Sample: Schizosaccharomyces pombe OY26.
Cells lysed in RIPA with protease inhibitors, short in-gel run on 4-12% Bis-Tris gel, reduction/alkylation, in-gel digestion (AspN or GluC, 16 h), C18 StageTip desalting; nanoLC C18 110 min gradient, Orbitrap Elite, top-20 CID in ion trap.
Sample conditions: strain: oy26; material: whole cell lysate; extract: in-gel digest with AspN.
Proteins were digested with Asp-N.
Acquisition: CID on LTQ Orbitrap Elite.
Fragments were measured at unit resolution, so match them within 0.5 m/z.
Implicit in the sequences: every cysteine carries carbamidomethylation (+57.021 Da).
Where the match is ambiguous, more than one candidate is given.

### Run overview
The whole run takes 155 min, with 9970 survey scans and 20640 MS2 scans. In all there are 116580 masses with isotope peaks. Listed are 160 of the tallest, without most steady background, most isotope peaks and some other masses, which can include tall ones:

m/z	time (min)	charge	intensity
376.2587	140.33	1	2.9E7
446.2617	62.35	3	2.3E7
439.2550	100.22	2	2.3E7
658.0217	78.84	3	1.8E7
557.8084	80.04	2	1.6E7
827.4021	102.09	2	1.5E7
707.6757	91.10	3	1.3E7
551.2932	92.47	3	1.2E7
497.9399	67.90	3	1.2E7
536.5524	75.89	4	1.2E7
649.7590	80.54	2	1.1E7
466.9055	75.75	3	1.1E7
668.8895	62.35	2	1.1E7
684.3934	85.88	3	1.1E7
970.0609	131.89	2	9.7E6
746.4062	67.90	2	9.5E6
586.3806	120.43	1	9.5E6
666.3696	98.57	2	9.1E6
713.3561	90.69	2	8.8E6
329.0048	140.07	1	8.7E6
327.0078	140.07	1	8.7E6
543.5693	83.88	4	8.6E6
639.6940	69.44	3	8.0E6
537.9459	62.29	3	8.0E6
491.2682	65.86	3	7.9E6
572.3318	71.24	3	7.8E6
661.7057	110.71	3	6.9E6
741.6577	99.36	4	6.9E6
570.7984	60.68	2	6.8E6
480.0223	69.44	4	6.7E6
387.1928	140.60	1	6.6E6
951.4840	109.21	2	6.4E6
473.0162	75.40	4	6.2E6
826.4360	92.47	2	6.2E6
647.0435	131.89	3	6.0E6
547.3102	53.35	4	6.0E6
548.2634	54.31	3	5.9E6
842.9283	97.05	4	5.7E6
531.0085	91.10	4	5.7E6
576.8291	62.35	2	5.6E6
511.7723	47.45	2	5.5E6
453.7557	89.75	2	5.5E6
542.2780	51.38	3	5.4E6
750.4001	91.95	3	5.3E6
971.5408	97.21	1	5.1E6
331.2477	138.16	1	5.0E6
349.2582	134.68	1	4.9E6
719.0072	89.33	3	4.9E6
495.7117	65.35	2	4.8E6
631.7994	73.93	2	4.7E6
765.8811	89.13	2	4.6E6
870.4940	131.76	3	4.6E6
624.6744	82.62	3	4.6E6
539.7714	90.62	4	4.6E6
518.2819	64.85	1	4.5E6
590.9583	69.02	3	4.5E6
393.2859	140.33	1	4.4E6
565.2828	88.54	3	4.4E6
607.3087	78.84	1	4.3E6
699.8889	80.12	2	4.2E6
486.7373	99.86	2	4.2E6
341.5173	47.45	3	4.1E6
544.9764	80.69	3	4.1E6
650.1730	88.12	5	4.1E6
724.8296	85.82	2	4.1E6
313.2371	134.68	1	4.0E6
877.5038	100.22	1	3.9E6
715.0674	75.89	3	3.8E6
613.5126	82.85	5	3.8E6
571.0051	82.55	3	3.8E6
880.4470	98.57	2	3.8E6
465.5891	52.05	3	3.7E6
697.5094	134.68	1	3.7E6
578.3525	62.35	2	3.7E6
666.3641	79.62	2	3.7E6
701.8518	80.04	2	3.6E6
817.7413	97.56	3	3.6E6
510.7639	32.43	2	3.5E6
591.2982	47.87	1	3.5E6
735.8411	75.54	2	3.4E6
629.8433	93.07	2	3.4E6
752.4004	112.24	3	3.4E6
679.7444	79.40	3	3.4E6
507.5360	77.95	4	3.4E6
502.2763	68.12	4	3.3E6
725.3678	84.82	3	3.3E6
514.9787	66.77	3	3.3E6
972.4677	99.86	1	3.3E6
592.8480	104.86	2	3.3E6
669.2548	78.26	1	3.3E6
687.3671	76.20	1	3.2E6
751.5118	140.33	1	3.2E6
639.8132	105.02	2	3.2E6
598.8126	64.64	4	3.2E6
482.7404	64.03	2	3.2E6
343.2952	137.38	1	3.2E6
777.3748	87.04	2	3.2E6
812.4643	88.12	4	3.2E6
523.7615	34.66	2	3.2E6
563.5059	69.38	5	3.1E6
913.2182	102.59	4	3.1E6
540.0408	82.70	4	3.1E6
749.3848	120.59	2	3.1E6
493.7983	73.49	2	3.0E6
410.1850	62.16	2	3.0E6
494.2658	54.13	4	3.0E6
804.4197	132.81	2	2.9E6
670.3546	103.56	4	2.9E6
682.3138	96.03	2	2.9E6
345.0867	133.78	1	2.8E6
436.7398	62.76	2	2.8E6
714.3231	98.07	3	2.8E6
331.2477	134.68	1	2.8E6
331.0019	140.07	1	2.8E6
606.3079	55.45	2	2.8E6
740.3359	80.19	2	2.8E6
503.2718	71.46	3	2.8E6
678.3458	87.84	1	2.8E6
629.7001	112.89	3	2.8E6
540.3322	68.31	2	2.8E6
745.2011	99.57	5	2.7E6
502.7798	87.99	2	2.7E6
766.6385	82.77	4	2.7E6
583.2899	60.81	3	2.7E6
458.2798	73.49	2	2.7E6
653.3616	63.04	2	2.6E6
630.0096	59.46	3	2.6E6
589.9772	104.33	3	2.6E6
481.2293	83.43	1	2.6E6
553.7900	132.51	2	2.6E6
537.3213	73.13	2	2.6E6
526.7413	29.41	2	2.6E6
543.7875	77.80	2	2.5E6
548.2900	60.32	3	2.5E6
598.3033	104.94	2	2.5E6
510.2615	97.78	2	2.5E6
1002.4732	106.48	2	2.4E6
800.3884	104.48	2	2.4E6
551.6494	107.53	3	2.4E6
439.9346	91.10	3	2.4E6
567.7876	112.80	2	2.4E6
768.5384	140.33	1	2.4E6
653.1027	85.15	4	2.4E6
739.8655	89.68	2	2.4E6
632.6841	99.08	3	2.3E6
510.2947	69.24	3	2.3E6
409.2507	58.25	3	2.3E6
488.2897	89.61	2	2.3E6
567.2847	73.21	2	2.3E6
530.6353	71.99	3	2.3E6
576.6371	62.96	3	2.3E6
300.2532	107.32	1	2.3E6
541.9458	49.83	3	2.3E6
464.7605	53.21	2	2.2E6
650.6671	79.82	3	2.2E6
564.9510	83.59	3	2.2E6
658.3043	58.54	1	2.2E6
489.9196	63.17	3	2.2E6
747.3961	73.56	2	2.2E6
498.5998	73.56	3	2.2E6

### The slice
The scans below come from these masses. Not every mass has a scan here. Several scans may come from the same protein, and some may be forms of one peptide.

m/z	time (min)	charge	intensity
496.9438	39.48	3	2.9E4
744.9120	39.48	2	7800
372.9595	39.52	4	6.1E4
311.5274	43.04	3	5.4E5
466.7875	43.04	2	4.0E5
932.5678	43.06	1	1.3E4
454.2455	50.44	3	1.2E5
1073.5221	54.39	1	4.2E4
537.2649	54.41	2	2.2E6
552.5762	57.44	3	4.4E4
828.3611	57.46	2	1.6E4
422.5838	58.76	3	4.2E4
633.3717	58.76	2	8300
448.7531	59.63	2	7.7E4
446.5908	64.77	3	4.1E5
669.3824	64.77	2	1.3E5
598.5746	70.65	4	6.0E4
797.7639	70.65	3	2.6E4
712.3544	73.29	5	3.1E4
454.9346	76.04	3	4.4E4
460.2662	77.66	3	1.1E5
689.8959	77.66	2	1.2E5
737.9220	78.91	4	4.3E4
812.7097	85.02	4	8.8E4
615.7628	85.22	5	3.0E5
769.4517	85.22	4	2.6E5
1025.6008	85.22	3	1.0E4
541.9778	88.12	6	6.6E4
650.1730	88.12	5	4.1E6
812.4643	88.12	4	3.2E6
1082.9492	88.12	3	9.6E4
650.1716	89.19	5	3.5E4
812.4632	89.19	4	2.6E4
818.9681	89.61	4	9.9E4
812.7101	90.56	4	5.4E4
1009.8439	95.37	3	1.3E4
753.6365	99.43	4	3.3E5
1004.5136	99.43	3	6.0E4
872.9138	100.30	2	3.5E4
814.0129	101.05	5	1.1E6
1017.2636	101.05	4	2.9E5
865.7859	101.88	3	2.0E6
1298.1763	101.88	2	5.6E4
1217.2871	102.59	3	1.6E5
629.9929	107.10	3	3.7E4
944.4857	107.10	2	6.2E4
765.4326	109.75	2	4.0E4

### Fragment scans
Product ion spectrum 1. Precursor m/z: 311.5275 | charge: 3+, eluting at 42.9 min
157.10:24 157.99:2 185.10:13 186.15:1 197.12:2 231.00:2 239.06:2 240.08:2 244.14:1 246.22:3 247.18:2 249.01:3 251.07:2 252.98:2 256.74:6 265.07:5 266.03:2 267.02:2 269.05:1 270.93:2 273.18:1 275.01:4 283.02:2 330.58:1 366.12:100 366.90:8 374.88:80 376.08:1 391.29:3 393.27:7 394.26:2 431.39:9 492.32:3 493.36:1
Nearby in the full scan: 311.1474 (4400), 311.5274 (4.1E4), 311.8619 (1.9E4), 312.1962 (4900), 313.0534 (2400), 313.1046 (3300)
Assignments:
246.22 → y(2)+
393.27 → y(3)+
492.32 → y(4)+
374.88 → y(6)++
431.39 → y(7)++
185.10 → b(2)+
157.10 → a(2)+ or y(1)-H2O+
394.26 → y(3)+ isotope
493.36 → y(4)+ isotope
ID: AIQKVFAR
Match confidence: 99%
Protein: Enolase 1-1 (eno101, P40370)

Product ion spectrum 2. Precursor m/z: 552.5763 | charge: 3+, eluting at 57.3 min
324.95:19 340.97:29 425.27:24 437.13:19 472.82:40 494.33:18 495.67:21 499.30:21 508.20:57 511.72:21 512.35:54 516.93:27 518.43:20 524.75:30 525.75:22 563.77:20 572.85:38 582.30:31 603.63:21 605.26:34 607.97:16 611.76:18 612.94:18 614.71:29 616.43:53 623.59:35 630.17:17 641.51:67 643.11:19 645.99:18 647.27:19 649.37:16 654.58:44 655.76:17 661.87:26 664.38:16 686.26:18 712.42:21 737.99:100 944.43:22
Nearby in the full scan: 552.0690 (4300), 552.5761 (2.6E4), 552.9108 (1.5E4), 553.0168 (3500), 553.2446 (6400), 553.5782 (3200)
Assignments:
425.27 → y(3)+
512.35 → y(4)+
641.51 → y(5)+
712.42 → y(6)+
686.26 → b(6)+
944.43 → b(8)+
472.82 → b(8)++
508.20 → b(9)++
572.85 → b(10)++
616.43 → b(11)++
737.99 → b(13)++
494.33 → y(4)-H2O+
499.30 → b(9)-H2O++
563.77 → b(10)-H2O++
ID: DLRGDEEEAESSRY
Match confidence: 99%
Protein: Probable eukaryotic translation initiation factor 5 (tif5, Q09689)

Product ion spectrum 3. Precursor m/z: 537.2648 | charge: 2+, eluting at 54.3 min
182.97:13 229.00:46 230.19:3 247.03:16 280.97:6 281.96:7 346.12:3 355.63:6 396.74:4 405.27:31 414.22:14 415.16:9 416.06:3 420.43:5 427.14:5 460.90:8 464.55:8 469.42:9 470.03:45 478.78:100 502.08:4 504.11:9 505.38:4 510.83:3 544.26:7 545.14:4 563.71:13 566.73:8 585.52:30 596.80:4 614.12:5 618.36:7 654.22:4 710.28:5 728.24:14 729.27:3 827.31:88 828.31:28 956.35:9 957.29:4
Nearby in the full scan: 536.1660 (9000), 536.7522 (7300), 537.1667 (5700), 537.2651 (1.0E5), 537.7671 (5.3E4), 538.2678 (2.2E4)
Assignments:
247.03 → y(2)+
346.12 → y(3)+
544.26 → y(5)+
728.24 → b(7)+
827.31 → b(8)+
414.22 → b(8)++
956.35 → b(9)+
478.78 → b(9)++
229.00 → y(2)-H2O+
427.14 → y(8)-H2O++
710.28 → b(7)-H2O+
502.08 → a(5)+
729.27 → b(7)+ isotope
828.31 → b(8)+ isotope
957.29 → b(9)+ isotope
ID: DSRGNPTVEV
Match confidence: 99%
Protein: Enolase 1-1 (eno101, P40370) (or a close relative)

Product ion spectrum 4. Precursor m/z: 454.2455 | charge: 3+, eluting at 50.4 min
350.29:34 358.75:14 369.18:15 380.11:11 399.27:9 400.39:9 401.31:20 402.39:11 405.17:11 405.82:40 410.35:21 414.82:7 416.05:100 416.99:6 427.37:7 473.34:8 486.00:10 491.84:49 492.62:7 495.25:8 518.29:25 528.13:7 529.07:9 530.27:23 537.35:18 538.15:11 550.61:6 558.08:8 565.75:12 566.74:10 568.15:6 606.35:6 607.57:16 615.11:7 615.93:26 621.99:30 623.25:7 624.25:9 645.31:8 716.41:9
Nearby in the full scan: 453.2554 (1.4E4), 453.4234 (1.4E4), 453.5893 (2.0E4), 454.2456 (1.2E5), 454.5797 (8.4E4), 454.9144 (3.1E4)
Assignments:
530.27 → y(6)+
716.41 → y(7)+
623.25 → y(12)++
645.31 → b(6)+
565.75 → b(11)++
537.35 → b(10)++ or y(10)++
ID: DGDKTKWGGKGVL
Match confidence: 99%
Protein: Enolase 1-1 (eno101, P40370)

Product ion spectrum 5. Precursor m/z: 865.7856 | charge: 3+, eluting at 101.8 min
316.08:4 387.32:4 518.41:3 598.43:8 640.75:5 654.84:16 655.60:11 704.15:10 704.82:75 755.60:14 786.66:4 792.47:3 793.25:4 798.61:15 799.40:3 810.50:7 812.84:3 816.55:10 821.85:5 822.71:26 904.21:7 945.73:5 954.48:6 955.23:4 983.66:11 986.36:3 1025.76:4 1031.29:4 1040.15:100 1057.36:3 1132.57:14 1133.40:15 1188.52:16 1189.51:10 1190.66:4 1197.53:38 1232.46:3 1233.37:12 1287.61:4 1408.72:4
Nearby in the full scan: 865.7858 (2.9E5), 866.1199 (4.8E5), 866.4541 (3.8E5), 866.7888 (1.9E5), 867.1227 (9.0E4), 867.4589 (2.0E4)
Assignments:
518.41 → y(4)+
1188.52 → y(12)+
1287.61 → y(13)+
1133.40 → y(22)++
598.43 → b(11)++
654.84 → b(12)++
704.82 → b(13)++
904.21 → b(18)++
954.48 → b(19)++
1132.57 → b(22)++
755.60 → b(22)+++
1197.53 → b(23)++
798.61 → b(23)+++
986.36 → y(10)-H2O+
945.73 → b(19)-H2O++
1189.51 → y(12)+ isotope
ID: DLTTETGIHRAIVPSGASTGIWEAL
Match confidence: 90%
Protein: Enolase 1-1 (eno101, P40370)

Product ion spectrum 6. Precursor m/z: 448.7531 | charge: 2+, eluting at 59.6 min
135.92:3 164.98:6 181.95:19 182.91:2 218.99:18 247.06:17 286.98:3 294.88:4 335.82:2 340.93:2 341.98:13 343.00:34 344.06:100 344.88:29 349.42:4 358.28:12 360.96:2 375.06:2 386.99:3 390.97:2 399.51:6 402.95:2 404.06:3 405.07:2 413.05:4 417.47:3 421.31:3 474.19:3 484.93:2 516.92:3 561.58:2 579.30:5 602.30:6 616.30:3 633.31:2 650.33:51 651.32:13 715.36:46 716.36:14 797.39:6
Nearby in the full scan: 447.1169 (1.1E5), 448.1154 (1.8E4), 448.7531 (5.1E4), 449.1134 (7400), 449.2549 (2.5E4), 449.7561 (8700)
Assignments:
181.95 → y(1)+
579.30 → y(4)+
650.33 → y(5)+
797.39 → y(6)+
247.06 → b(2)+
474.19 → b(4)+
602.30 → b(5)+
715.36 → b(6)+
358.28 → b(6)++
164.98 → y(1)-NH3+
633.31 → y(5)-NH3+
218.99 → a(2)+
135.92 → imm. Y
651.32 → y(5)+ isotope
716.36 → b(6)+ isotope
ID: VFARQIY
Match confidence: 99%
Protein: Enolase 1-1 (eno101, P40370)

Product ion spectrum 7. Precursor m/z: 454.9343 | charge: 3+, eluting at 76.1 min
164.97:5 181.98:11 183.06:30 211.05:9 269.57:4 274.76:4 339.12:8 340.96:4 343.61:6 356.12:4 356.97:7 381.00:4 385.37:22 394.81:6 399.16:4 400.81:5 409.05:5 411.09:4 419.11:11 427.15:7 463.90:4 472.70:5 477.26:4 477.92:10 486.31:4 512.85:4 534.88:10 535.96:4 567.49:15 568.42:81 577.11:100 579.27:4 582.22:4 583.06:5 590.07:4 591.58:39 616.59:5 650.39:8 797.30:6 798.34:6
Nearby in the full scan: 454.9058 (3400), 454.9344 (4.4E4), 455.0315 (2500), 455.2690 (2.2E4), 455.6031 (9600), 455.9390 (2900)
Against scan 6, the neutral mass is about 466.29 Da heavier. Shared peaks include scan 6's y(1)+, y(4)+, y(5)+ and y(6)+. Shifted by that mass, divided by the ion's charge: that scan's b(6)++ to 591.58 (b(10)++ here).
Assignments:
181.98 → y(1)+
579.27 → y(4)+
650.39 → y(5)+
797.30 → y(6)+
399.16 → y(6)++
512.85 → y(8)++
577.11 → y(9)++
211.05 → b(2)+
339.12 → b(3)+
534.88 → b(9)++
591.58 → b(10)++
183.06 → a(2)+
ID: [Delta:H(2)C(2)]-AIQKVFARQIY
Match confidence: 85%
Protein: Enolase 1-1 (eno101, P40370)

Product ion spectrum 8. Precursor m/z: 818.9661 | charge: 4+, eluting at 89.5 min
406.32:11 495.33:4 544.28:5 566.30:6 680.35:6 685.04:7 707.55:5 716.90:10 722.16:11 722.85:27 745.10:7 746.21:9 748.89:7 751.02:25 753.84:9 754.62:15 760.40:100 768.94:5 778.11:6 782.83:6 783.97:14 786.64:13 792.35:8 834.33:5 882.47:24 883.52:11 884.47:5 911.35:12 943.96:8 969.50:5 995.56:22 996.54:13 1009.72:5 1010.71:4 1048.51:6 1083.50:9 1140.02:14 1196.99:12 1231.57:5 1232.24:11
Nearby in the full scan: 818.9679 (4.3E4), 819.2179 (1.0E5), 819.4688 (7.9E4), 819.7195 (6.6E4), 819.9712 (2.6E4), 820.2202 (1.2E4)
Assignments:
544.28 → y(5)+
406.32 → y(8)++
882.47 → y(9)+
995.56 → y(10)+
1009.72 → y(20)++
685.04 → b(13)++
748.89 → b(14)++
1083.50 → b(21)++
1140.02 → b(22)++
760.40 → b(22)+++
1231.57 → b(24)++
883.52 → y(9)+ isotope
996.54 → y(10)+ isotope
ID: [Delta:H(2)C(2)]-DGDKTKWGGKGVLKAVGNVNNIIAPAVVKANL
Match confidence: 25%
Protein: Enolase 1-1 (eno101, P40370), if the peptide is right

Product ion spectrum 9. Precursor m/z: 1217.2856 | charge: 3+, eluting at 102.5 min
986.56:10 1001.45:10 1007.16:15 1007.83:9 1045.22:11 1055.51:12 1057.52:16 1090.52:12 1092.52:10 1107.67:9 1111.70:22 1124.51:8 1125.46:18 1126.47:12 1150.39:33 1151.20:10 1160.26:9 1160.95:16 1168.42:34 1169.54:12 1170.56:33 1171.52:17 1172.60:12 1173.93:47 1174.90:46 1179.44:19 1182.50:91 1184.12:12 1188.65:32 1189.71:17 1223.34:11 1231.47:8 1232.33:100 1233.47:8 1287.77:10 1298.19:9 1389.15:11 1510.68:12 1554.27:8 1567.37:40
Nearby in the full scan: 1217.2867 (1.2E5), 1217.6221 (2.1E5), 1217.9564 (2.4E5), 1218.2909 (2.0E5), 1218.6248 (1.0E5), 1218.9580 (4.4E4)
Against scan 5, this peptide measures about 1054.50 Da heavier. The peaks in common include scan 5's y(12)+ and y(13)+. Moved by the same mass, divided by the ion's charge: scan 5's b(12)++ to 1182.50 (b(22)++ here).
Assignments:
1188.65 → y(12)+
1287.77 → y(13)+
1184.12 → y(23)++
1298.19 → y(25)++
1055.51 → b(10)+
1170.56 → b(11)+
1090.52 → b(20)++
1182.50 → b(22)++
1510.68 → b(30)++
1173.93 → b(34)+++
986.56 → y(10)-H2O+
1150.39 → y(33)+++ or b(33)+++
1171.52 → b(11)+ isotope
1189.71 → y(12)+ isotope
ID: DSRGNPTVEVDLTTETGIHRAIVPSGASTGIWEAL
Match confidence: 60%
Protein: Enolase 1-1 (eno101, P40370), if the peptide is right

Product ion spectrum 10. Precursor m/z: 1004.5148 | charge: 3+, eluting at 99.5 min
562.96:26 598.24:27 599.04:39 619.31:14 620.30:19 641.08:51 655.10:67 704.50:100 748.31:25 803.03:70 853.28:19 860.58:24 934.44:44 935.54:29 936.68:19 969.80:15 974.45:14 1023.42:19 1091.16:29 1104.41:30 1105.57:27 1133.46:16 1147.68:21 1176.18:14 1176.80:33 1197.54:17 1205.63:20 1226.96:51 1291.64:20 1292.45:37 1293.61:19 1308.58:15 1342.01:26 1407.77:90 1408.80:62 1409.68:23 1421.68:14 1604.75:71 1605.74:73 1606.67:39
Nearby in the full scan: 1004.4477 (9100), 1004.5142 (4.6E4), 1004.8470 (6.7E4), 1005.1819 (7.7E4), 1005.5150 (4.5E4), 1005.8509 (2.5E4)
Relative to scan 5, this peptide measures about 416.19 Da heavier. The peaks in common include that scan's b(11)++, b(12)++, b(13)++ and b(23)++. Moved by the same mass: that scan's y(4)+ to 934.44 (y(7)+ here), y(12)+ to 1604.75 (y(15)+ here).
Assignments:
619.31 → y(5)+
748.31 → y(6)+
934.44 → y(7)+
1104.41 → y(9)+
1205.63 → y(10)+
1292.45 → y(11)+
1604.75 → y(15)+
803.03 → y(15)++
1091.16 → y(20)++
1147.68 → y(21)++
1176.18 → y(22)++
1226.96 → y(23)++
1342.01 → y(25)++
562.96 → b(10)++
598.24 → b(11)++
1308.58 → b(12)+
655.10 → b(12)++
1407.77 → b(13)+
704.50 → b(13)++
860.58 → b(17)++
1197.54 → b(23)++
974.45 → b(20)-NH3++ or b(20)-H2O++
1291.64 → b(12)-NH3+ or y(24)++
935.54 → y(7)+ isotope
1105.57 → y(9)+ isotope
1293.61 → y(11)+ isotope
1408.80 → b(13)+ isotope
1605.74 → y(15)+ isotope
ID: DLTTETGIHRAIVPSGASTGIWEALEMR
Match confidence: 99%
Protein: Enolase 1-1 (eno101, P40370)

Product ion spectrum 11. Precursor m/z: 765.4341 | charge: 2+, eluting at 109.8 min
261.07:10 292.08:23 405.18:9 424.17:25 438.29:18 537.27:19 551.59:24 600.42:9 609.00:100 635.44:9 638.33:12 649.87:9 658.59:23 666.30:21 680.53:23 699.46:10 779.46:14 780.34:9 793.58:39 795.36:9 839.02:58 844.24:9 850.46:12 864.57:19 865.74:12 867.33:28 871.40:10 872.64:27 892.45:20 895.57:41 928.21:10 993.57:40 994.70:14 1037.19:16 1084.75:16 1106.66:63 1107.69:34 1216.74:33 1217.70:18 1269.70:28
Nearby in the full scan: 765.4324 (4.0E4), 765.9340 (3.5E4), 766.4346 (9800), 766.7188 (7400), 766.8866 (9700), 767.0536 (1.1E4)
Assignments:
261.07 → y(2)+
424.17 → y(3)+
537.27 → y(4)+
666.30 → y(5)+
779.46 → y(6)+
892.45 → y(7)+
1216.74 → y(10)+
609.00 → y(10)++
658.59 → y(11)++
638.33 → b(6)+
864.57 → b(8)+
993.57 → b(9)+
1106.66 → b(10)+
1269.70 → b(11)+
635.44 → b(11)++
780.34 → y(6)+ isotope
865.74 → b(8)+ isotope
994.70 → b(9)+ isotope
1107.69 → b(10)+ isotope
1217.70 → y(10)+ isotope
ID: DVVPKVLLEIYQN
Match confidence: 99%
Protein: Probable eukaryotic translation initiation factor 5 (tif5, Q09689)

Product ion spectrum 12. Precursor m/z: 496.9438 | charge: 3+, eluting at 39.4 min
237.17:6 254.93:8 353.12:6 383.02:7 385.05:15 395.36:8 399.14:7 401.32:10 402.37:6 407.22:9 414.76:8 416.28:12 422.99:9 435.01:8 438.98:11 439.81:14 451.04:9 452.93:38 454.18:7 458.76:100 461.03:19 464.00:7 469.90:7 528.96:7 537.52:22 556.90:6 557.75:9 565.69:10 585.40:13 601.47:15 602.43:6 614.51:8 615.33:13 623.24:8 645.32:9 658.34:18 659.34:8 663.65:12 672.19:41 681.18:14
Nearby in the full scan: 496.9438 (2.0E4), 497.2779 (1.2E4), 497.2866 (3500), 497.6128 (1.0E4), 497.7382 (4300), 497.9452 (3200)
Against scan 4, the neutral mass is about 128.09 Da heavier. Recurring here: scan 4's b(6)+ and b(11)++. Moved by the same mass: that scan's y(6)+ to 658.34 (y(7)+ here).
Assignments:
658.34 → y(7)+
422.99 → y(8)++
439.81 → y(12)+++
458.76 → y(13)+++
645.32 → b(6)+
565.69 → b(11)++
615.33 → b(12)++
672.19 → b(13)++
407.22 → b(7)-H2O++
537.52 → y(10)++ or b(10)++
601.47 → y(6)+ or y(11)++
659.34 → y(7)+ isotope
ID: DGDKTKWGGKGVLK
Match confidence: 99%
Protein: Enolase 1-1 (eno101, P40370)

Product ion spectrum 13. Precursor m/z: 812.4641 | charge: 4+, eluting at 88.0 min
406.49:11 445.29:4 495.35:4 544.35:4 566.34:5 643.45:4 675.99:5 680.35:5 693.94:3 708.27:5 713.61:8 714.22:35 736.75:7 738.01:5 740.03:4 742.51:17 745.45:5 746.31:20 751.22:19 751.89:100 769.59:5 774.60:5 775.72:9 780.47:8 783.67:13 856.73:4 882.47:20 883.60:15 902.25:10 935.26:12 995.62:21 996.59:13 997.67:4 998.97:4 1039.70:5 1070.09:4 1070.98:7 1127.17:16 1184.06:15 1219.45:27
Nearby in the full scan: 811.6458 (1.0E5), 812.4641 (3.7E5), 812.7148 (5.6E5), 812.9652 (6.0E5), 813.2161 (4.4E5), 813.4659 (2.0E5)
Assignments:
445.29 → y(4)+
544.35 → y(5)+
643.45 → y(6)+
714.22 → y(7)+
406.49 → y(8)++
882.47 → y(9)+
995.62 → y(10)+
775.72 → y(15)++
1070.09 → b(21)++
751.89 → b(22)+++
996.59 → y(10)+ isotope
ID: DGDKTKWGGKGVLKAVGNVNNIIAPAVVKANL
Match confidence: 90%
Protein: Enolase 1-1 (eno101, P40370)

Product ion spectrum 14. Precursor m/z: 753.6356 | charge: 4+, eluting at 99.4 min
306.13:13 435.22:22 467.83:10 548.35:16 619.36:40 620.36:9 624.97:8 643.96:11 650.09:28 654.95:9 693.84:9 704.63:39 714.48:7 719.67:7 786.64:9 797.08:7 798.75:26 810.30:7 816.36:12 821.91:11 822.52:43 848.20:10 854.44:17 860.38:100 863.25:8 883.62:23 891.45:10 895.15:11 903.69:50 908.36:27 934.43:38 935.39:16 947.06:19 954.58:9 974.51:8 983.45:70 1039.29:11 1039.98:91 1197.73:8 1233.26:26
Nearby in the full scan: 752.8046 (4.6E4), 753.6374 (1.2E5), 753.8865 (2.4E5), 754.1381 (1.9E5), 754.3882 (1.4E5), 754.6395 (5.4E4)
The same neutral mass as scan 10, in a different charge state and at about the same time. Shared peaks include scan 10's b(12)++, b(13)++, b(17)++, y(5)+ and y(7)+.
Assignments:
306.13 → y(2)+
435.22 → y(3)+
548.35 → y(4)+
619.36 → y(5)+
934.43 → y(7)+
467.83 → y(7)++
654.95 → b(12)++
704.63 → b(13)++
860.38 → b(17)++
903.69 → b(18)++
954.58 → b(19)++
983.45 → b(20)++
1039.98 → b(21)++
798.75 → b(23)+++
822.52 → b(24)+++
895.15 → b(18)-H2O++ or y(25)+++
620.36 → y(5)+ isotope
935.39 → y(7)+ isotope
ID: DLTTETGIHRAIVPSGASTGIWEALEMR
Match confidence: 90%
Protein: Enolase 1-1 (eno101, P40370)

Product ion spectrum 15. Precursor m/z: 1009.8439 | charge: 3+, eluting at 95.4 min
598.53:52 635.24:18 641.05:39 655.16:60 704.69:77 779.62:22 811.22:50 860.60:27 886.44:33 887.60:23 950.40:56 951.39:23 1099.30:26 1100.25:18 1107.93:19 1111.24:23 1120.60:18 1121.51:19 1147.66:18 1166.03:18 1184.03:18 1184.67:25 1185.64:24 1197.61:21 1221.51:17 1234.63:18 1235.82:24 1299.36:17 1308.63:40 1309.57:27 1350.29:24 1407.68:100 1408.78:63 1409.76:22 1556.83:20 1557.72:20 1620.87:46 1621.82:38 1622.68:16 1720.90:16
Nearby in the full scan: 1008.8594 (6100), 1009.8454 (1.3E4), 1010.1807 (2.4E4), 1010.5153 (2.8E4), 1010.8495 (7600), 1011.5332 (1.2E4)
Relative to scan 10, the neutral mass is about 15.99 Da heavier. Shared peaks include that scan's b(11)++, b(13)+ and b(13)++. Moved by the same mass: scan 10's y(5)+ to 635.24, y(7)+ to 950.40, y(9)+ to 1120.60, y(10)+ to 1221.51, y(15)+ to 1620.87.
Assignments:
635.24 → y(5)+
950.40 → y(7)+
1120.60 → y(9)+
1221.51 → y(10)+
1620.87 → y(15)+
811.22 → y(15)++
1099.30 → y(20)++
1184.03 → y(22)++
1234.63 → y(23)++
1299.36 → y(24)++
598.53 → b(11)++
1407.68 → b(13)+
704.69 → b(13)++
655.16 → b(12)++ or y(11)++
860.60 → b(17)++ or y(16)++
1308.63 → y(11)+ or b(12)+
951.39 → y(7)+ isotope
1408.78 → b(13)+ isotope
1621.82 → y(15)+ isotope
ID: DLTTETGIHRAIVPSGASTGIWEALEM[Oxidation]R
Match confidence: 90%
Protein: Enolase 1-1 (eno101, P40370)

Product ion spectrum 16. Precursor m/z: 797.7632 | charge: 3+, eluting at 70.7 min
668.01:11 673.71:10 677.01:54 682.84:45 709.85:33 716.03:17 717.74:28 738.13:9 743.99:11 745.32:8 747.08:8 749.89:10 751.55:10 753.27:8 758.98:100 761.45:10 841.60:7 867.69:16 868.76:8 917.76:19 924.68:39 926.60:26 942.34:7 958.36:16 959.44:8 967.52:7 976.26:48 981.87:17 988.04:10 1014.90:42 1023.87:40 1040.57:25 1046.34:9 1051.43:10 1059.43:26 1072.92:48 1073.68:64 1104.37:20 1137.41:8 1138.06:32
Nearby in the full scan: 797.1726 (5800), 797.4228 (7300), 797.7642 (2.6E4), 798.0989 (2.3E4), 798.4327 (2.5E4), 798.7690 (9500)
Assignments:
958.36 → y(9)+
926.60 → y(16)++
976.26 → y(17)++
1104.37 → y(19)++
717.74 → b(12)++
867.69 → b(15)++
924.68 → b(16)++
1023.87 → b(18)++
682.84 → b(18)+++
1072.92 → b(19)++
716.03 → b(19)+++
1138.06 → b(20)++
758.98 → b(20)+++
959.44 → y(9)+ isotope
ID: AIQKVFARQIYDSRGNPTVEV
Match confidence: 99%
Protein: Enolase 1-1 (eno101, P40370)

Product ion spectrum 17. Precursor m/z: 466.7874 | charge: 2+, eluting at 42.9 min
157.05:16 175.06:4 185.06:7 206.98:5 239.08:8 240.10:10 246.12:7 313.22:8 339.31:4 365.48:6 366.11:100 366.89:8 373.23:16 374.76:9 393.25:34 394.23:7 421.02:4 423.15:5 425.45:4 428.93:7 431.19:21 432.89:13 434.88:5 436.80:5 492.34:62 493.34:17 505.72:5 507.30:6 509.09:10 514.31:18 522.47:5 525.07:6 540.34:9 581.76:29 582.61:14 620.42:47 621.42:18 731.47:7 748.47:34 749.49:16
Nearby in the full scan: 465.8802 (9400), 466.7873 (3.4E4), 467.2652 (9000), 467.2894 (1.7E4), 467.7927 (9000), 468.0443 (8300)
Same neutral mass as scan 1, in a different charge state and at about the same time. Recurring here: scan 1's b(2)+, y(2)+, y(3)+, y(4)+, y(6)++ and y(7)++.
Assignments:
175.06 → y(1)+
246.12 → y(2)+
393.25 → y(3)+
492.34 → y(4)+
620.42 → y(5)+
748.47 → y(6)+
374.76 → y(6)++
431.19 → y(7)++
185.06 → b(2)+
313.22 → b(3)+
540.34 → b(5)+
731.47 → y(6)-NH3+
522.47 → b(5)-H2O+
157.05 → y(1)-H2O+ or a(2)+
394.23 → y(3)+ isotope
493.34 → y(4)+ isotope
621.42 → y(5)+ isotope
749.49 → y(6)+ isotope
ID: AIQKVFAR
Match confidence: 99%
Protein: Enolase 1-1 (eno101, P40370)

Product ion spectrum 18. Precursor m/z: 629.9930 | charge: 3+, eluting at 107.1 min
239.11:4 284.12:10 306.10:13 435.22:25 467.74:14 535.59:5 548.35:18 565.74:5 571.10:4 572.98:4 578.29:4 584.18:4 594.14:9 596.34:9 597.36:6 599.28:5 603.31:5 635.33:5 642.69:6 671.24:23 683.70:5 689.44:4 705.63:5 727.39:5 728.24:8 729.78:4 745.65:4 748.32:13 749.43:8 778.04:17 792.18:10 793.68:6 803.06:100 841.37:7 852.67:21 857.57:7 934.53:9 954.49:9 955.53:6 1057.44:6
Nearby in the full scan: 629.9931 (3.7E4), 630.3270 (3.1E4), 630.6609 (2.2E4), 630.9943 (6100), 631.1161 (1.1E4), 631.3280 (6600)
Against scan 14, this peptide measures about 1123.56 Da lighter. Recurring here: scan 14's y(2)+, y(3)+, y(4)+, y(7)+ and y(7)++.
Assignments:
306.10 → y(2)+
435.22 → y(3)+
548.35 → y(4)+
748.32 → y(6)+
934.53 → y(7)+
467.74 → y(7)++
603.31 → y(10)++
803.06 → y(15)++
852.67 → y(16)++
284.12 → b(3)+
596.34 → b(7)+
841.37 → b(10)+
954.49 → b(11)+
635.33 → b(13)++
671.24 → b(14)++
727.39 → b(15)++
792.18 → b(16)++
857.57 → b(17)++
578.29 → b(7)-H2O+
749.43 → y(6)+ isotope
955.53 → b(11)+ isotope
ID: AIVPSGASTGIWEALEMR
Match confidence: 99%
Protein: Enolase 1-1 (eno101, P40370)

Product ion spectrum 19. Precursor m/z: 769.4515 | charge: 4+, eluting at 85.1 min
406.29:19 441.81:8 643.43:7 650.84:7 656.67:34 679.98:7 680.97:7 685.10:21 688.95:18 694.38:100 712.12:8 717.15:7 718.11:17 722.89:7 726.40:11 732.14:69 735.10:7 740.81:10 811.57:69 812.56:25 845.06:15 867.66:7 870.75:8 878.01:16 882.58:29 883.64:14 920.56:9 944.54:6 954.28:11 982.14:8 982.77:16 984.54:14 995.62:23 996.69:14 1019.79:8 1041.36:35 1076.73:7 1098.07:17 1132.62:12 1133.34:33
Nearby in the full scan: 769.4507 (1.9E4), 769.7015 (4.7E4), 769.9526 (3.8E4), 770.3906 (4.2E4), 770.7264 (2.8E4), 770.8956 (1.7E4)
Compared with scan 13, this peptide measures about 172.05 Da lighter. Shared peaks include scan 13's y(6)+, y(8)++, y(9)+ and y(10)+. Shifted by that mass, divided by the ion's charge: scan 13's b(21)++ to 984.54 (b(19)++ here), b(22)+++ to 694.38 (b(20)+++ here).
Assignments:
643.43 → y(6)+
811.57 → y(8)+
406.29 → y(8)++
882.58 → y(9)+
441.81 → y(9)++
995.62 → y(10)+
735.10 → b(14)++
984.54 → b(19)++
656.67 → b(19)+++
694.38 → b(20)+++
732.14 → b(21)+++
1132.62 → b(22)++
920.56 → b(27)+++
982.14 → b(29)+++
812.56 → y(8)+ isotope
883.64 → y(9)+ isotope
996.69 → y(10)+ isotope
ID: DKTKWGGKGVLKAVGNVNNIIAPAVVKANL
Match confidence: 90%
Protein: Enolase 1-1 (eno101, P40370)

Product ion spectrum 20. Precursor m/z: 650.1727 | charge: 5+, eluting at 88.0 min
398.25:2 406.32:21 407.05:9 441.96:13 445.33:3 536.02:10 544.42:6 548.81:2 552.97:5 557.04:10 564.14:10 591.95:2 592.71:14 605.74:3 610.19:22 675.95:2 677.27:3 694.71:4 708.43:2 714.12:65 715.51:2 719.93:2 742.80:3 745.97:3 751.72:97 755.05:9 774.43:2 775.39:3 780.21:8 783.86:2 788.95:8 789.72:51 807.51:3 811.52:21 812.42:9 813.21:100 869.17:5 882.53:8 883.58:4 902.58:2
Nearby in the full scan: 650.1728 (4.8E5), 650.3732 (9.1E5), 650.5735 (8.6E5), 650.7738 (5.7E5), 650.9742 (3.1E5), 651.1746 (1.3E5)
Same neutral mass as scan 13, in a different charge state and at about the same time. Recurring here: that scan's b(22)+++, y(4)+, y(5)+, y(8)++ and y(9)+.
Assignments:
445.33 → y(4)+
544.42 → y(5)+
811.52 → y(8)+
406.32 → y(8)++
882.53 → y(9)+
441.96 → y(9)++
751.72 → b(22)+++
714.12 → b(21)+++ or y(7)+
813.21 → b(24)+++ or b(7)-H2O+
812.42 → y(8)+ isotope
883.58 → y(9)+ isotope
ID: DGDKTKWGGKGVLKAVGNVNNIIAPAVVKANL
Match confidence: 90%
Protein: Enolase 1-1 (eno101, P40370)

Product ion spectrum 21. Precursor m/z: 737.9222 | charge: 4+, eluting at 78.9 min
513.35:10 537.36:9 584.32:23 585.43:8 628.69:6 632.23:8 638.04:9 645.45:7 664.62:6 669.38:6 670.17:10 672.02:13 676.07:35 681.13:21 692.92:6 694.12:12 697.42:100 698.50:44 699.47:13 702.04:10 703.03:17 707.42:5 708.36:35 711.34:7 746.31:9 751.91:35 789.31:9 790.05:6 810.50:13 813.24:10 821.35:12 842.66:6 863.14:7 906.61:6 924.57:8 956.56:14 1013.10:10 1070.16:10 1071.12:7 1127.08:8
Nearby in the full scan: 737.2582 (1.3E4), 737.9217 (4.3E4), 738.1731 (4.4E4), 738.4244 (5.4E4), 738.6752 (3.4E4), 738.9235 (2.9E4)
Relative to scan 13, this peptide measures about 298.17 Da lighter. Recurring here: scan 13's b(21)++. Moved by the same mass: that scan's y(9)+ to 584.32 (y(6)+ here), y(10)+ to 697.42 (y(7)+ here).
Assignments:
513.35 → y(5)+
584.32 → y(6)+
697.42 → y(7)+
810.50 → y(8)+
924.57 → y(9)+
645.45 → b(6)+
537.36 → b(10)++
672.02 → b(13)++
821.35 → b(16)++
1013.10 → b(20)++
676.07 → b(20)+++
1070.16 → b(21)++
1127.08 → b(22)++
789.31 → b(23)+++
585.43 → y(6)+ isotope
698.50 → y(7)+ isotope
ID: DGDKTKWGGKGVLKAVGNVNNIIAPAVVK
Match confidence: 90%
Protein: Enolase 1-1 (eno101, P40370)

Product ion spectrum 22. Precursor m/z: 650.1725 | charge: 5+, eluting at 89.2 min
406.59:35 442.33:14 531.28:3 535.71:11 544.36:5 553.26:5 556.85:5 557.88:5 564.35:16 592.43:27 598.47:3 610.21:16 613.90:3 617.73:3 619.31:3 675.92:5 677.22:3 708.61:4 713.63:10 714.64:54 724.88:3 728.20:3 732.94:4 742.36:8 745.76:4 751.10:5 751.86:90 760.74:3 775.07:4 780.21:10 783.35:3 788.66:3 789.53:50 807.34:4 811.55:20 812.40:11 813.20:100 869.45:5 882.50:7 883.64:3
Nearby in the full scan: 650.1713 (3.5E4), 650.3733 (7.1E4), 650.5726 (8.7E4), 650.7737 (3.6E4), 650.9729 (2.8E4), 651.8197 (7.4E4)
Same precursor as scan 20. The peaks in common include scan 20's b(22)+++, y(5)+, y(8)+, y(8)++ and y(9)+.
Assignments:
544.36 → y(5)+
714.64 → y(7)+
811.55 → y(8)+
406.59 → y(8)++
882.50 → y(9)+
751.86 → b(22)+++
789.53 → b(23)+++
813.20 → b(24)+++
812.40 → y(8)+ isotope
883.64 → y(9)+ isotope
ID: DGDKTKWGGKGVLKAVGNVNNIIAPAVVKANL
Match confidence: 90%
Protein: Enolase 1-1 (eno101, P40370)

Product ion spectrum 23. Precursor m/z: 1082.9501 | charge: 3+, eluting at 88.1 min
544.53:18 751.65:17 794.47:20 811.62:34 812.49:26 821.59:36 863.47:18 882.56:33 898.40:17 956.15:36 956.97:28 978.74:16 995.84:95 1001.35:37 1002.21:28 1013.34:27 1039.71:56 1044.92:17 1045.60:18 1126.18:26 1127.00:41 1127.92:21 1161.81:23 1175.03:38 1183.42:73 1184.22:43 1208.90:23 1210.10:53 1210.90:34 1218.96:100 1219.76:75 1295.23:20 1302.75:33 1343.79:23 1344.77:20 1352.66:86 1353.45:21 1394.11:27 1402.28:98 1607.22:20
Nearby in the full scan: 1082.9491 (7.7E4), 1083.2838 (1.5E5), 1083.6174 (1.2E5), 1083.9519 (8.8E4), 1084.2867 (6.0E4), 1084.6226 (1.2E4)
Same neutral mass as scan 13, in a different charge state and at about the same time. The peaks in common include that scan's b(22)+++, y(5)+, y(9)+ and y(10)+.
Assignments:
544.53 → y(5)+
811.62 → y(8)+
882.56 → y(9)+
995.84 → y(10)+
1607.22 → y(16)+
1208.90 → y(25)++
1044.92 → y(31)+++
956.15 → b(19)++
1013.34 → b(20)++
1127.00 → b(22)++
751.65 → b(22)+++
1183.42 → b(23)++
1218.96 → b(24)++
1302.75 → b(26)++
1352.66 → b(27)++
1402.28 → b(28)++
1039.71 → b(31)+++
794.47 → y(8)-NH3+
978.74 → y(10)-NH3+
1045.60 → a(10)+
ID: DGDKTKWGGKGVLKAVGNVNNIIAPAVVKANL
Match confidence: 90%
Protein: Enolase 1-1 (eno101, P40370)

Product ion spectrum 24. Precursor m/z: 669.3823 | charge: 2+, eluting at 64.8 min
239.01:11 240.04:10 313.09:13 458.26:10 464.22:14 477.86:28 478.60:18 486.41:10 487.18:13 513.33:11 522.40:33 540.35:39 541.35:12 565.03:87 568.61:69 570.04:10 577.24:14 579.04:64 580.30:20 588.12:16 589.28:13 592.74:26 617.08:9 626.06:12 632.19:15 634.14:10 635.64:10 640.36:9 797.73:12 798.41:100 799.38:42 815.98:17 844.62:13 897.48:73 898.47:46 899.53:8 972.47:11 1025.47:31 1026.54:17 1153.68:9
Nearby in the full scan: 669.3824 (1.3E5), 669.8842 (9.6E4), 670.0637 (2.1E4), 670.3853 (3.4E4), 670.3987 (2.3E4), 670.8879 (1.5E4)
Against scan 1, the neutral mass is about 405.19 Da heavier. Moved by the same mass, divided by the ion's charge: that scan's y(3)+ to 798.41 (y(6)+ here), y(4)+ to 897.48 (y(7)+ here), y(6)++ to 577.24 (y(9)++ here), y(7)++ to 634.14 (y(10)++ here).
Assignments:
580.30 → y(4)+
798.41 → y(6)+
897.48 → y(7)+
1025.47 → y(8)+
1153.68 → y(9)+
577.24 → y(9)++
634.14 → y(10)++
313.09 → b(3)+
540.35 → b(5)+
579.04 → b(10)++
513.33 → y(8)++ or b(9)-H2O++
522.40 → b(9)++ or b(5)-H2O+
541.35 → b(5)+ isotope
799.38 → y(6)+ isotope
898.47 → y(7)+ isotope
ID: AIQKVFARQ[Deamidated]IY
Match confidence: 95%
Protein: Enolase 1-1 (eno101, P40370)

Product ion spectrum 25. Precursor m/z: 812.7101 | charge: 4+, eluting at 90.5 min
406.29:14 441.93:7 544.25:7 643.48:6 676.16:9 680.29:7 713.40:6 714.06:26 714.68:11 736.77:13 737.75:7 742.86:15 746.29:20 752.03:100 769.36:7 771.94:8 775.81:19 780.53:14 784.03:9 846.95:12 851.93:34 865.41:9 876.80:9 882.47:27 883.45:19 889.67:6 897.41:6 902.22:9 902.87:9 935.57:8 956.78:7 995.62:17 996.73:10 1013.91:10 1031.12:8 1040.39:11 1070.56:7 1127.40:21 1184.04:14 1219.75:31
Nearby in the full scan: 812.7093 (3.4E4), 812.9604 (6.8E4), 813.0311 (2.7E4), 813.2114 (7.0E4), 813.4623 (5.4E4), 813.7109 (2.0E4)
Assignments:
544.25 → y(5)+
643.48 → y(6)+
406.29 → y(8)++
882.47 → y(9)+
441.93 → y(9)++
995.62 → y(10)+
889.67 → y(18)++
956.78 → b(19)++
1013.91 → b(20)++
676.16 → b(20)+++
1070.56 → b(21)++
1127.40 → b(22)++
752.03 → b(22)+++
1184.04 → b(23)++
902.22 → b(27)+++
865.41 → y(9)-NH3+
883.45 → y(9)+ isotope
996.73 → y(10)+ isotope
ID: DGDKTKWGGKGVLKAVGN[Deamidated]VNNIIAPAVVKANL
Match confidence: 30%
Runners-up: DGDKTKWGGKGVLKAVGNVN[Deamidated]NIIAPAVVKANL - 20%; DGDKTKWGGKGVLKAVGNVNN[Deamidated]IIAPAVVKANL - 15%
Protein: Enolase 1-1 (eno101, P40370), if the peptide is right

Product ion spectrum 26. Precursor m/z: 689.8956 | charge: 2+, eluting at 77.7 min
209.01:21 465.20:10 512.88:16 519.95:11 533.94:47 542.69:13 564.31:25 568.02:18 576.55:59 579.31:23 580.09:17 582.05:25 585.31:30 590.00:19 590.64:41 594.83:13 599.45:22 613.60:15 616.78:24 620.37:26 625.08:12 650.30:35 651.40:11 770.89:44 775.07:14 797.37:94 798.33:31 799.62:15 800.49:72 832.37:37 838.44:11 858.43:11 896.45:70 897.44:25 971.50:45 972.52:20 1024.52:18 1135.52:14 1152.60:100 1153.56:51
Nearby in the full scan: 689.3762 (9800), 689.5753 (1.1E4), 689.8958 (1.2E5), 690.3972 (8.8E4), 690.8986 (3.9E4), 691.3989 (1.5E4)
Compared with scan 7, the neutral mass is about 16.00 Da heavier. The peaks in common include scan 7's y(4)+, y(5)+, y(6)+ and y(8)++. Shifted by that mass, divided by the ion's charge: that scan's b(10)++ to 599.45.
Assignments:
579.31 → y(4)+
650.30 → y(5)+
797.37 → y(6)+
896.45 → y(7)+
1024.52 → y(8)+
512.88 → y(8)++
1152.60 → y(9)+
800.49 → b(7)+
599.45 → b(10)++
1135.52 → y(9)-NH3+
209.01 → b(2)-H2O+
465.20 → b(4)-H2O+
564.31 → b(5)-H2O+
651.40 → y(5)+ isotope
798.33 → y(6)+ isotope
897.44 → y(7)+ isotope
1153.56 → y(9)+ isotope
ID: [Acetyl]-AIQKVFARQIY
Match confidence: 99%
Protein: Enolase 1-1 (eno101, P40370)

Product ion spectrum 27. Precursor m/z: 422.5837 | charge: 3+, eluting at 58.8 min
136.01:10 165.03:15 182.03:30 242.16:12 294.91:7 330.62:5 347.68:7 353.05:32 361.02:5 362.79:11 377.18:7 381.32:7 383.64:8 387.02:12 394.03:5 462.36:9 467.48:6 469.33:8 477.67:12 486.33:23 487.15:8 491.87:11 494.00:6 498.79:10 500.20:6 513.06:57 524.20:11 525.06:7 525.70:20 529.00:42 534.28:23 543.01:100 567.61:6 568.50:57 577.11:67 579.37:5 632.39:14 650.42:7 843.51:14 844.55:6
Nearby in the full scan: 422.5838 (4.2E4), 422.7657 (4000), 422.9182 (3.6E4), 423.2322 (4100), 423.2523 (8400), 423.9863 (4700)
Relative to scan 6, the neutral mass is about 369.24 Da heavier. Recurring here: scan 6's y(1)+, y(4)+ and y(5)+. Shifted by that mass, divided by the ion's charge: that scan's b(4)+ to 843.51 (b(7)+ here), b(6)++ to 543.01 (b(9)++ here).
Assignments:
182.03 → y(1)+
579.37 → y(4)+
650.42 → y(5)+
513.06 → y(8)++
577.11 → y(9)++
242.16 → b(2)+
469.33 → b(4)+
843.51 → b(7)+
486.33 → b(8)++
543.01 → b(9)++
477.67 → b(8)-H2O++ or b(8)-NH3++
534.28 → b(9)-NH3++ or b(9)-H2O++
136.01 → imm. Y
844.55 → b(7)+ isotope
ID: IQKVFARQIY
Match confidence: 99%
Protein: Enolase 1-1 (eno101, P40370)

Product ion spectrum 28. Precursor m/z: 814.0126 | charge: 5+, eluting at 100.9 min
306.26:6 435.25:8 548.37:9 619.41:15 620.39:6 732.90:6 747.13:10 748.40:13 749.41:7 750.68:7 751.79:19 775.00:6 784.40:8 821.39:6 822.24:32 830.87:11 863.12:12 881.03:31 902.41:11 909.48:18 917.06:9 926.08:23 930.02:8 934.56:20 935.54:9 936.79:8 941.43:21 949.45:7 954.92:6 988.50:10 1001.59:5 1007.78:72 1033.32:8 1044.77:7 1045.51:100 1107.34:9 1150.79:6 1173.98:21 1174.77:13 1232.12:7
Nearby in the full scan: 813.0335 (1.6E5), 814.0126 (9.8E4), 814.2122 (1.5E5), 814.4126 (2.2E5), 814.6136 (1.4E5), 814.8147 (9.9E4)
Against scan 10, this peptide measures about 1054.50 Da heavier. The peaks in common include scan 10's y(5)+, y(6)+ and y(7)+. Moved by the same mass, divided by the ion's charge: that scan's b(13)++ to 1232.12 (b(23)++ here).
Assignments:
306.26 → y(2)+
435.25 → y(3)+
548.37 → y(4)+
619.41 → y(5)+
748.40 → y(6)+
934.56 → y(7)+
1232.12 → b(23)++
988.50 → b(29)+++
1107.34 → b(32)+++
620.39 → y(5)+ isotope
749.41 → y(6)+ isotope
935.54 → y(7)+ isotope
ID: DSRGNPTVEVDLTTETGIHRAIVPSGASTGIWEALEMR
Match confidence: 90%
Protein: Enolase 1-1 (eno101, P40370)

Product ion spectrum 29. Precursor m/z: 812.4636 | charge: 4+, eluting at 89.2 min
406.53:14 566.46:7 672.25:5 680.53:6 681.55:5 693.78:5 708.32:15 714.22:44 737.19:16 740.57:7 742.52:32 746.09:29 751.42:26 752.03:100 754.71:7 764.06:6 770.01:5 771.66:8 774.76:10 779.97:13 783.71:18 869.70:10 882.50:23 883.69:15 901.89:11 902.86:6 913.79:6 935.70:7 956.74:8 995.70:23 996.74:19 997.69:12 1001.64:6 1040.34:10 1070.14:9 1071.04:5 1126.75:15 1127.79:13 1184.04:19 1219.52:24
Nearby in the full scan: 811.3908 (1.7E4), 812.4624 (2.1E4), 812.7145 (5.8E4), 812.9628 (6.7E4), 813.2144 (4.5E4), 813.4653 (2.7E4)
The same neutral mass as scan 22, at another charge and at about the same time. The peaks in common include scan 22's b(22)+++, y(7)+, y(8)++ and y(9)+.
Assignments:
714.22 → y(7)+
406.53 → y(8)++
882.50 → y(9)+
995.70 → y(10)+
771.66 → b(15)++
1070.14 → b(21)++
1126.75 → b(22)++
751.42 → b(22)+++
901.89 → b(27)+++
883.69 → y(9)+ isotope
996.74 → y(10)+ isotope
ID: DGDKTKWGGKGVLKAVGNVNNIIAPAVVKANL
Match confidence: 90%
Protein: Enolase 1-1 (eno101, P40370)

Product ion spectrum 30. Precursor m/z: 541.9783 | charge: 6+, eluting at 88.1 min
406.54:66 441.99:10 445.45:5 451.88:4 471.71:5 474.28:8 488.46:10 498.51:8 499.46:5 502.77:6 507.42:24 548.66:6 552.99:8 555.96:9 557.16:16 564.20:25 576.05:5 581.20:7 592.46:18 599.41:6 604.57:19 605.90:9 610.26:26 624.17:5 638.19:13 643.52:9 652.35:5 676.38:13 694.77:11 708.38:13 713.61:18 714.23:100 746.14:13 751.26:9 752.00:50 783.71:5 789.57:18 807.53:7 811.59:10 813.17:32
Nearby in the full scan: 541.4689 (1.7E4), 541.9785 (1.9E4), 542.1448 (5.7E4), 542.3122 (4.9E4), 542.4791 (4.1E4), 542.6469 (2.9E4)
The same neutral mass as scan 22, in a different charge state. Shared peaks include that scan's b(24)+++, y(8)+ and y(8)++.
Assignments:
445.45 → y(4)+
643.52 → y(6)+
811.59 → y(8)+
406.54 → y(8)++
441.99 → y(9)++
498.51 → y(10)++
813.17 → b(24)+++
ID: DGDKTKWGGKGVLKAVGNVNNIIAPAVVKANL
Match confidence: 90%
Protein: Enolase 1-1 (eno101, P40370)

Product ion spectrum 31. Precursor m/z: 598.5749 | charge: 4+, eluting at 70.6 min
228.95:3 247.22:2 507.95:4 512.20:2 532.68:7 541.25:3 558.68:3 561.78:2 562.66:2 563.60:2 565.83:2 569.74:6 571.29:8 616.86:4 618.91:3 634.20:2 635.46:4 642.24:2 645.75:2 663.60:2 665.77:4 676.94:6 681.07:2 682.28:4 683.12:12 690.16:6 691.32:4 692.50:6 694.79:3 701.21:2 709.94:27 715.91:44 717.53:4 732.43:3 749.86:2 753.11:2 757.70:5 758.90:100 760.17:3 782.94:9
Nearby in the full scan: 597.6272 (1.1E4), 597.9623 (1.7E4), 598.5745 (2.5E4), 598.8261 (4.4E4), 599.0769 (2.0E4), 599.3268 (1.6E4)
The same neutral mass as scan 16, at another charge and at about the same time. Shared peaks include scan 16's b(12)++, b(18)+++, b(19)+++ and b(20)+++.
Assignments:
618.91 → y(11)++
717.53 → b(12)++
683.12 → b(18)+++
715.91 → b(19)+++
758.90 → b(20)+++
709.94 → b(19)-H2O+++
ID: AIQKVFARQIYDSRGNPTVEV
Match confidence: 90%
Protein: Enolase 1-1 (eno101, P40370)

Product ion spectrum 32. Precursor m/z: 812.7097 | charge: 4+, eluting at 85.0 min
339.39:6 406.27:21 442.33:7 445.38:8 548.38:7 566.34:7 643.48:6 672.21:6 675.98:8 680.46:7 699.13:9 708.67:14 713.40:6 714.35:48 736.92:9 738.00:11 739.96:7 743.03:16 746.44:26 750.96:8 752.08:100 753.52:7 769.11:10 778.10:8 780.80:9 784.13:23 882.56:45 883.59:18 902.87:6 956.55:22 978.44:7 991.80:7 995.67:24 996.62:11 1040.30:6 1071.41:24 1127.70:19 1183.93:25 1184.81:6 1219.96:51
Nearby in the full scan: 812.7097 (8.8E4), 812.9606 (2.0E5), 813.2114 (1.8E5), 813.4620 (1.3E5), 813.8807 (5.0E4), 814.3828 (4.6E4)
Assignments:
445.38 → y(4)+
643.48 → y(6)+
714.35 → y(7)+
406.27 → y(8)++
882.56 → y(9)+
995.67 → y(10)+
672.21 → b(13)++
956.55 → b(19)++
752.08 → b(22)+++
1183.93 → b(23)++
883.59 → y(9)+ isotope
996.62 → y(10)+ isotope
ID: DGDKTKWGGKGVLKAVGN[Deamidated]VNNIIAPAVVKANL
Match confidence: 40%
Runners-up: DGDKTKWGGKGVLKAVGNVN[Deamidated]NIIAPAVVKANL - 5%; DGDKTKWGGKGVLKAVGNVNN[Deamidated]IIAPAVVKANL - 5%
Protein: Enolase 1-1 (eno101, P40370), if the peptide is right

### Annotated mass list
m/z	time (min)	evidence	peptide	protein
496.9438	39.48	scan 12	DGDKTKWGGKGVLK	eno101
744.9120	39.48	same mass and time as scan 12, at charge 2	DGDKTKWGGKGVLK	eno101
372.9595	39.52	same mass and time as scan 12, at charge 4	DGDKTKWGGKGVLK	eno101
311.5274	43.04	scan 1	AIQKVFAR	eno101
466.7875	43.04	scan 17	AIQKVFAR	eno101
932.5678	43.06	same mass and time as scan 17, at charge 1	AIQKVFAR	eno101
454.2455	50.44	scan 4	DGDKTKWGGKGVL	eno101
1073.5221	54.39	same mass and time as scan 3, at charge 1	DSRGNPTVEV	eno101 (or a close relative)
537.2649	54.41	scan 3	DSRGNPTVEV	eno101 (or a close relative)
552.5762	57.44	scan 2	DLRGDEEEAESSRY	tif5
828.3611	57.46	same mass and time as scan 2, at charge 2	DLRGDEEEAESSRY	tif5
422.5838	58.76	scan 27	IQKVFARQIY	eno101
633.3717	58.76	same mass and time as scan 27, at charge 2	IQKVFARQIY	eno101
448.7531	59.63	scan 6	VFARQIY	eno101
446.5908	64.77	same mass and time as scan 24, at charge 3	AIQKVFARQ[Deamidated]IY	eno101
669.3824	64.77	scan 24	AIQKVFARQ[Deamidated]IY	eno101
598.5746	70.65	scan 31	AIQKVFARQIYDSRGNPTVEV	eno101
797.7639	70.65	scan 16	AIQKVFARQIYDSRGNPTVEV	eno101
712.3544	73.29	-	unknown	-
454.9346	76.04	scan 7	[Delta:H(2)C(2)]-AIQKVFARQIY	eno101
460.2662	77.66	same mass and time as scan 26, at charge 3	[Acetyl]-AIQKVFARQIY	eno101
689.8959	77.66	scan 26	[Acetyl]-AIQKVFARQIY	eno101
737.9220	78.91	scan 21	DGDKTKWGGKGVLKAVGNVNNIIAPAVVK	eno101
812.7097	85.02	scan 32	DGDKTKWGGKGVLKAVGN[Deamidated]VNNIIAPAVVKANL (only a guess)	eno101, if the peptide is right
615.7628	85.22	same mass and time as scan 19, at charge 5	DKTKWGGKGVLKAVGNVNNIIAPAVVKANL	eno101
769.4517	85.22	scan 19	DKTKWGGKGVLKAVGNVNNIIAPAVVKANL	eno101
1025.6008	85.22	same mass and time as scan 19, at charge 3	DKTKWGGKGVLKAVGNVNNIIAPAVVKANL	eno101
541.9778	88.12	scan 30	DGDKTKWGGKGVLKAVGNVNNIIAPAVVKANL	eno101
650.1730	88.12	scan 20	DGDKTKWGGKGVLKAVGNVNNIIAPAVVKANL	eno101
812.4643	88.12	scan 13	DGDKTKWGGKGVLKAVGNVNNIIAPAVVKANL	eno101
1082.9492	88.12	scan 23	DGDKTKWGGKGVLKAVGNVNNIIAPAVVKANL	eno101
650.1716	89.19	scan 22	DGDKTKWGGKGVLKAVGNVNNIIAPAVVKANL	eno101
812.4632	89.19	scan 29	DGDKTKWGGKGVLKAVGNVNNIIAPAVVKANL	eno101
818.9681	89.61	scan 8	[Delta:H(2)C(2)]-DGDKTKWGGKGVLKAVGNVNNIIAPAVVKANL (only a guess)	eno101, if the peptide is right
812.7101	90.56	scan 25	DGDKTKWGGKGVLKAVGN[Deamidated]VNNIIAPAVVKANL (only a guess)	eno101, if the peptide is right
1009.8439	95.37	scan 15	DLTTETGIHRAIVPSGASTGIWEALEM[Oxidation]R	eno101
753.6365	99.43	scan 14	DLTTETGIHRAIVPSGASTGIWEALEMR	eno101
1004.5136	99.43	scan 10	DLTTETGIHRAIVPSGASTGIWEALEMR	eno101
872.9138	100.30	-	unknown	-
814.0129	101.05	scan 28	DSRGNPTVEVDLTTETGIHRAIVPSGASTGIWEALEMR	eno101
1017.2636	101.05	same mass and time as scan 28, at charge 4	DSRGNPTVEVDLTTETGIHRAIVPSGASTGIWEALEMR	eno101
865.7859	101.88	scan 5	DLTTETGIHRAIVPSGASTGIWEAL	eno101
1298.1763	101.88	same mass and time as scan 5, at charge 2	DLTTETGIHRAIVPSGASTGIWEAL	eno101
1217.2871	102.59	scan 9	DSRGNPTVEVDLTTETGIHRAIVPSGASTGIWEAL (uncertain)	eno101, if the peptide is right
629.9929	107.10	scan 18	AIVPSGASTGIWEALEMR	eno101
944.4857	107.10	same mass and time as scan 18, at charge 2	AIVPSGASTGIWEALEMR	eno101
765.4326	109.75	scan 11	DVVPKVLLEIYQN	tif5

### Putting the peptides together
- Scans 1, 3, 4, 5, 6, 7, 10, 12, 13, 14, 15, 16, 17, 18, 19, 20, 21, 22, 23, 24, 26, 27, 28, 29, 30 and 31: 15 peptides of Enolase 1-1 (eno101, P40370). These scans cover residues 2-82 of its 439 residues. 1 of the peptides could also come from a close relative. Scans 8, 9, 25 and 32 may belong here too.
- Scans 2 and 11: 2 peptides of Probable eukaryotic translation initiation factor 5 (tif5, Q09689). These scans cover residues 222-235 and 323-335 of its 395 residues.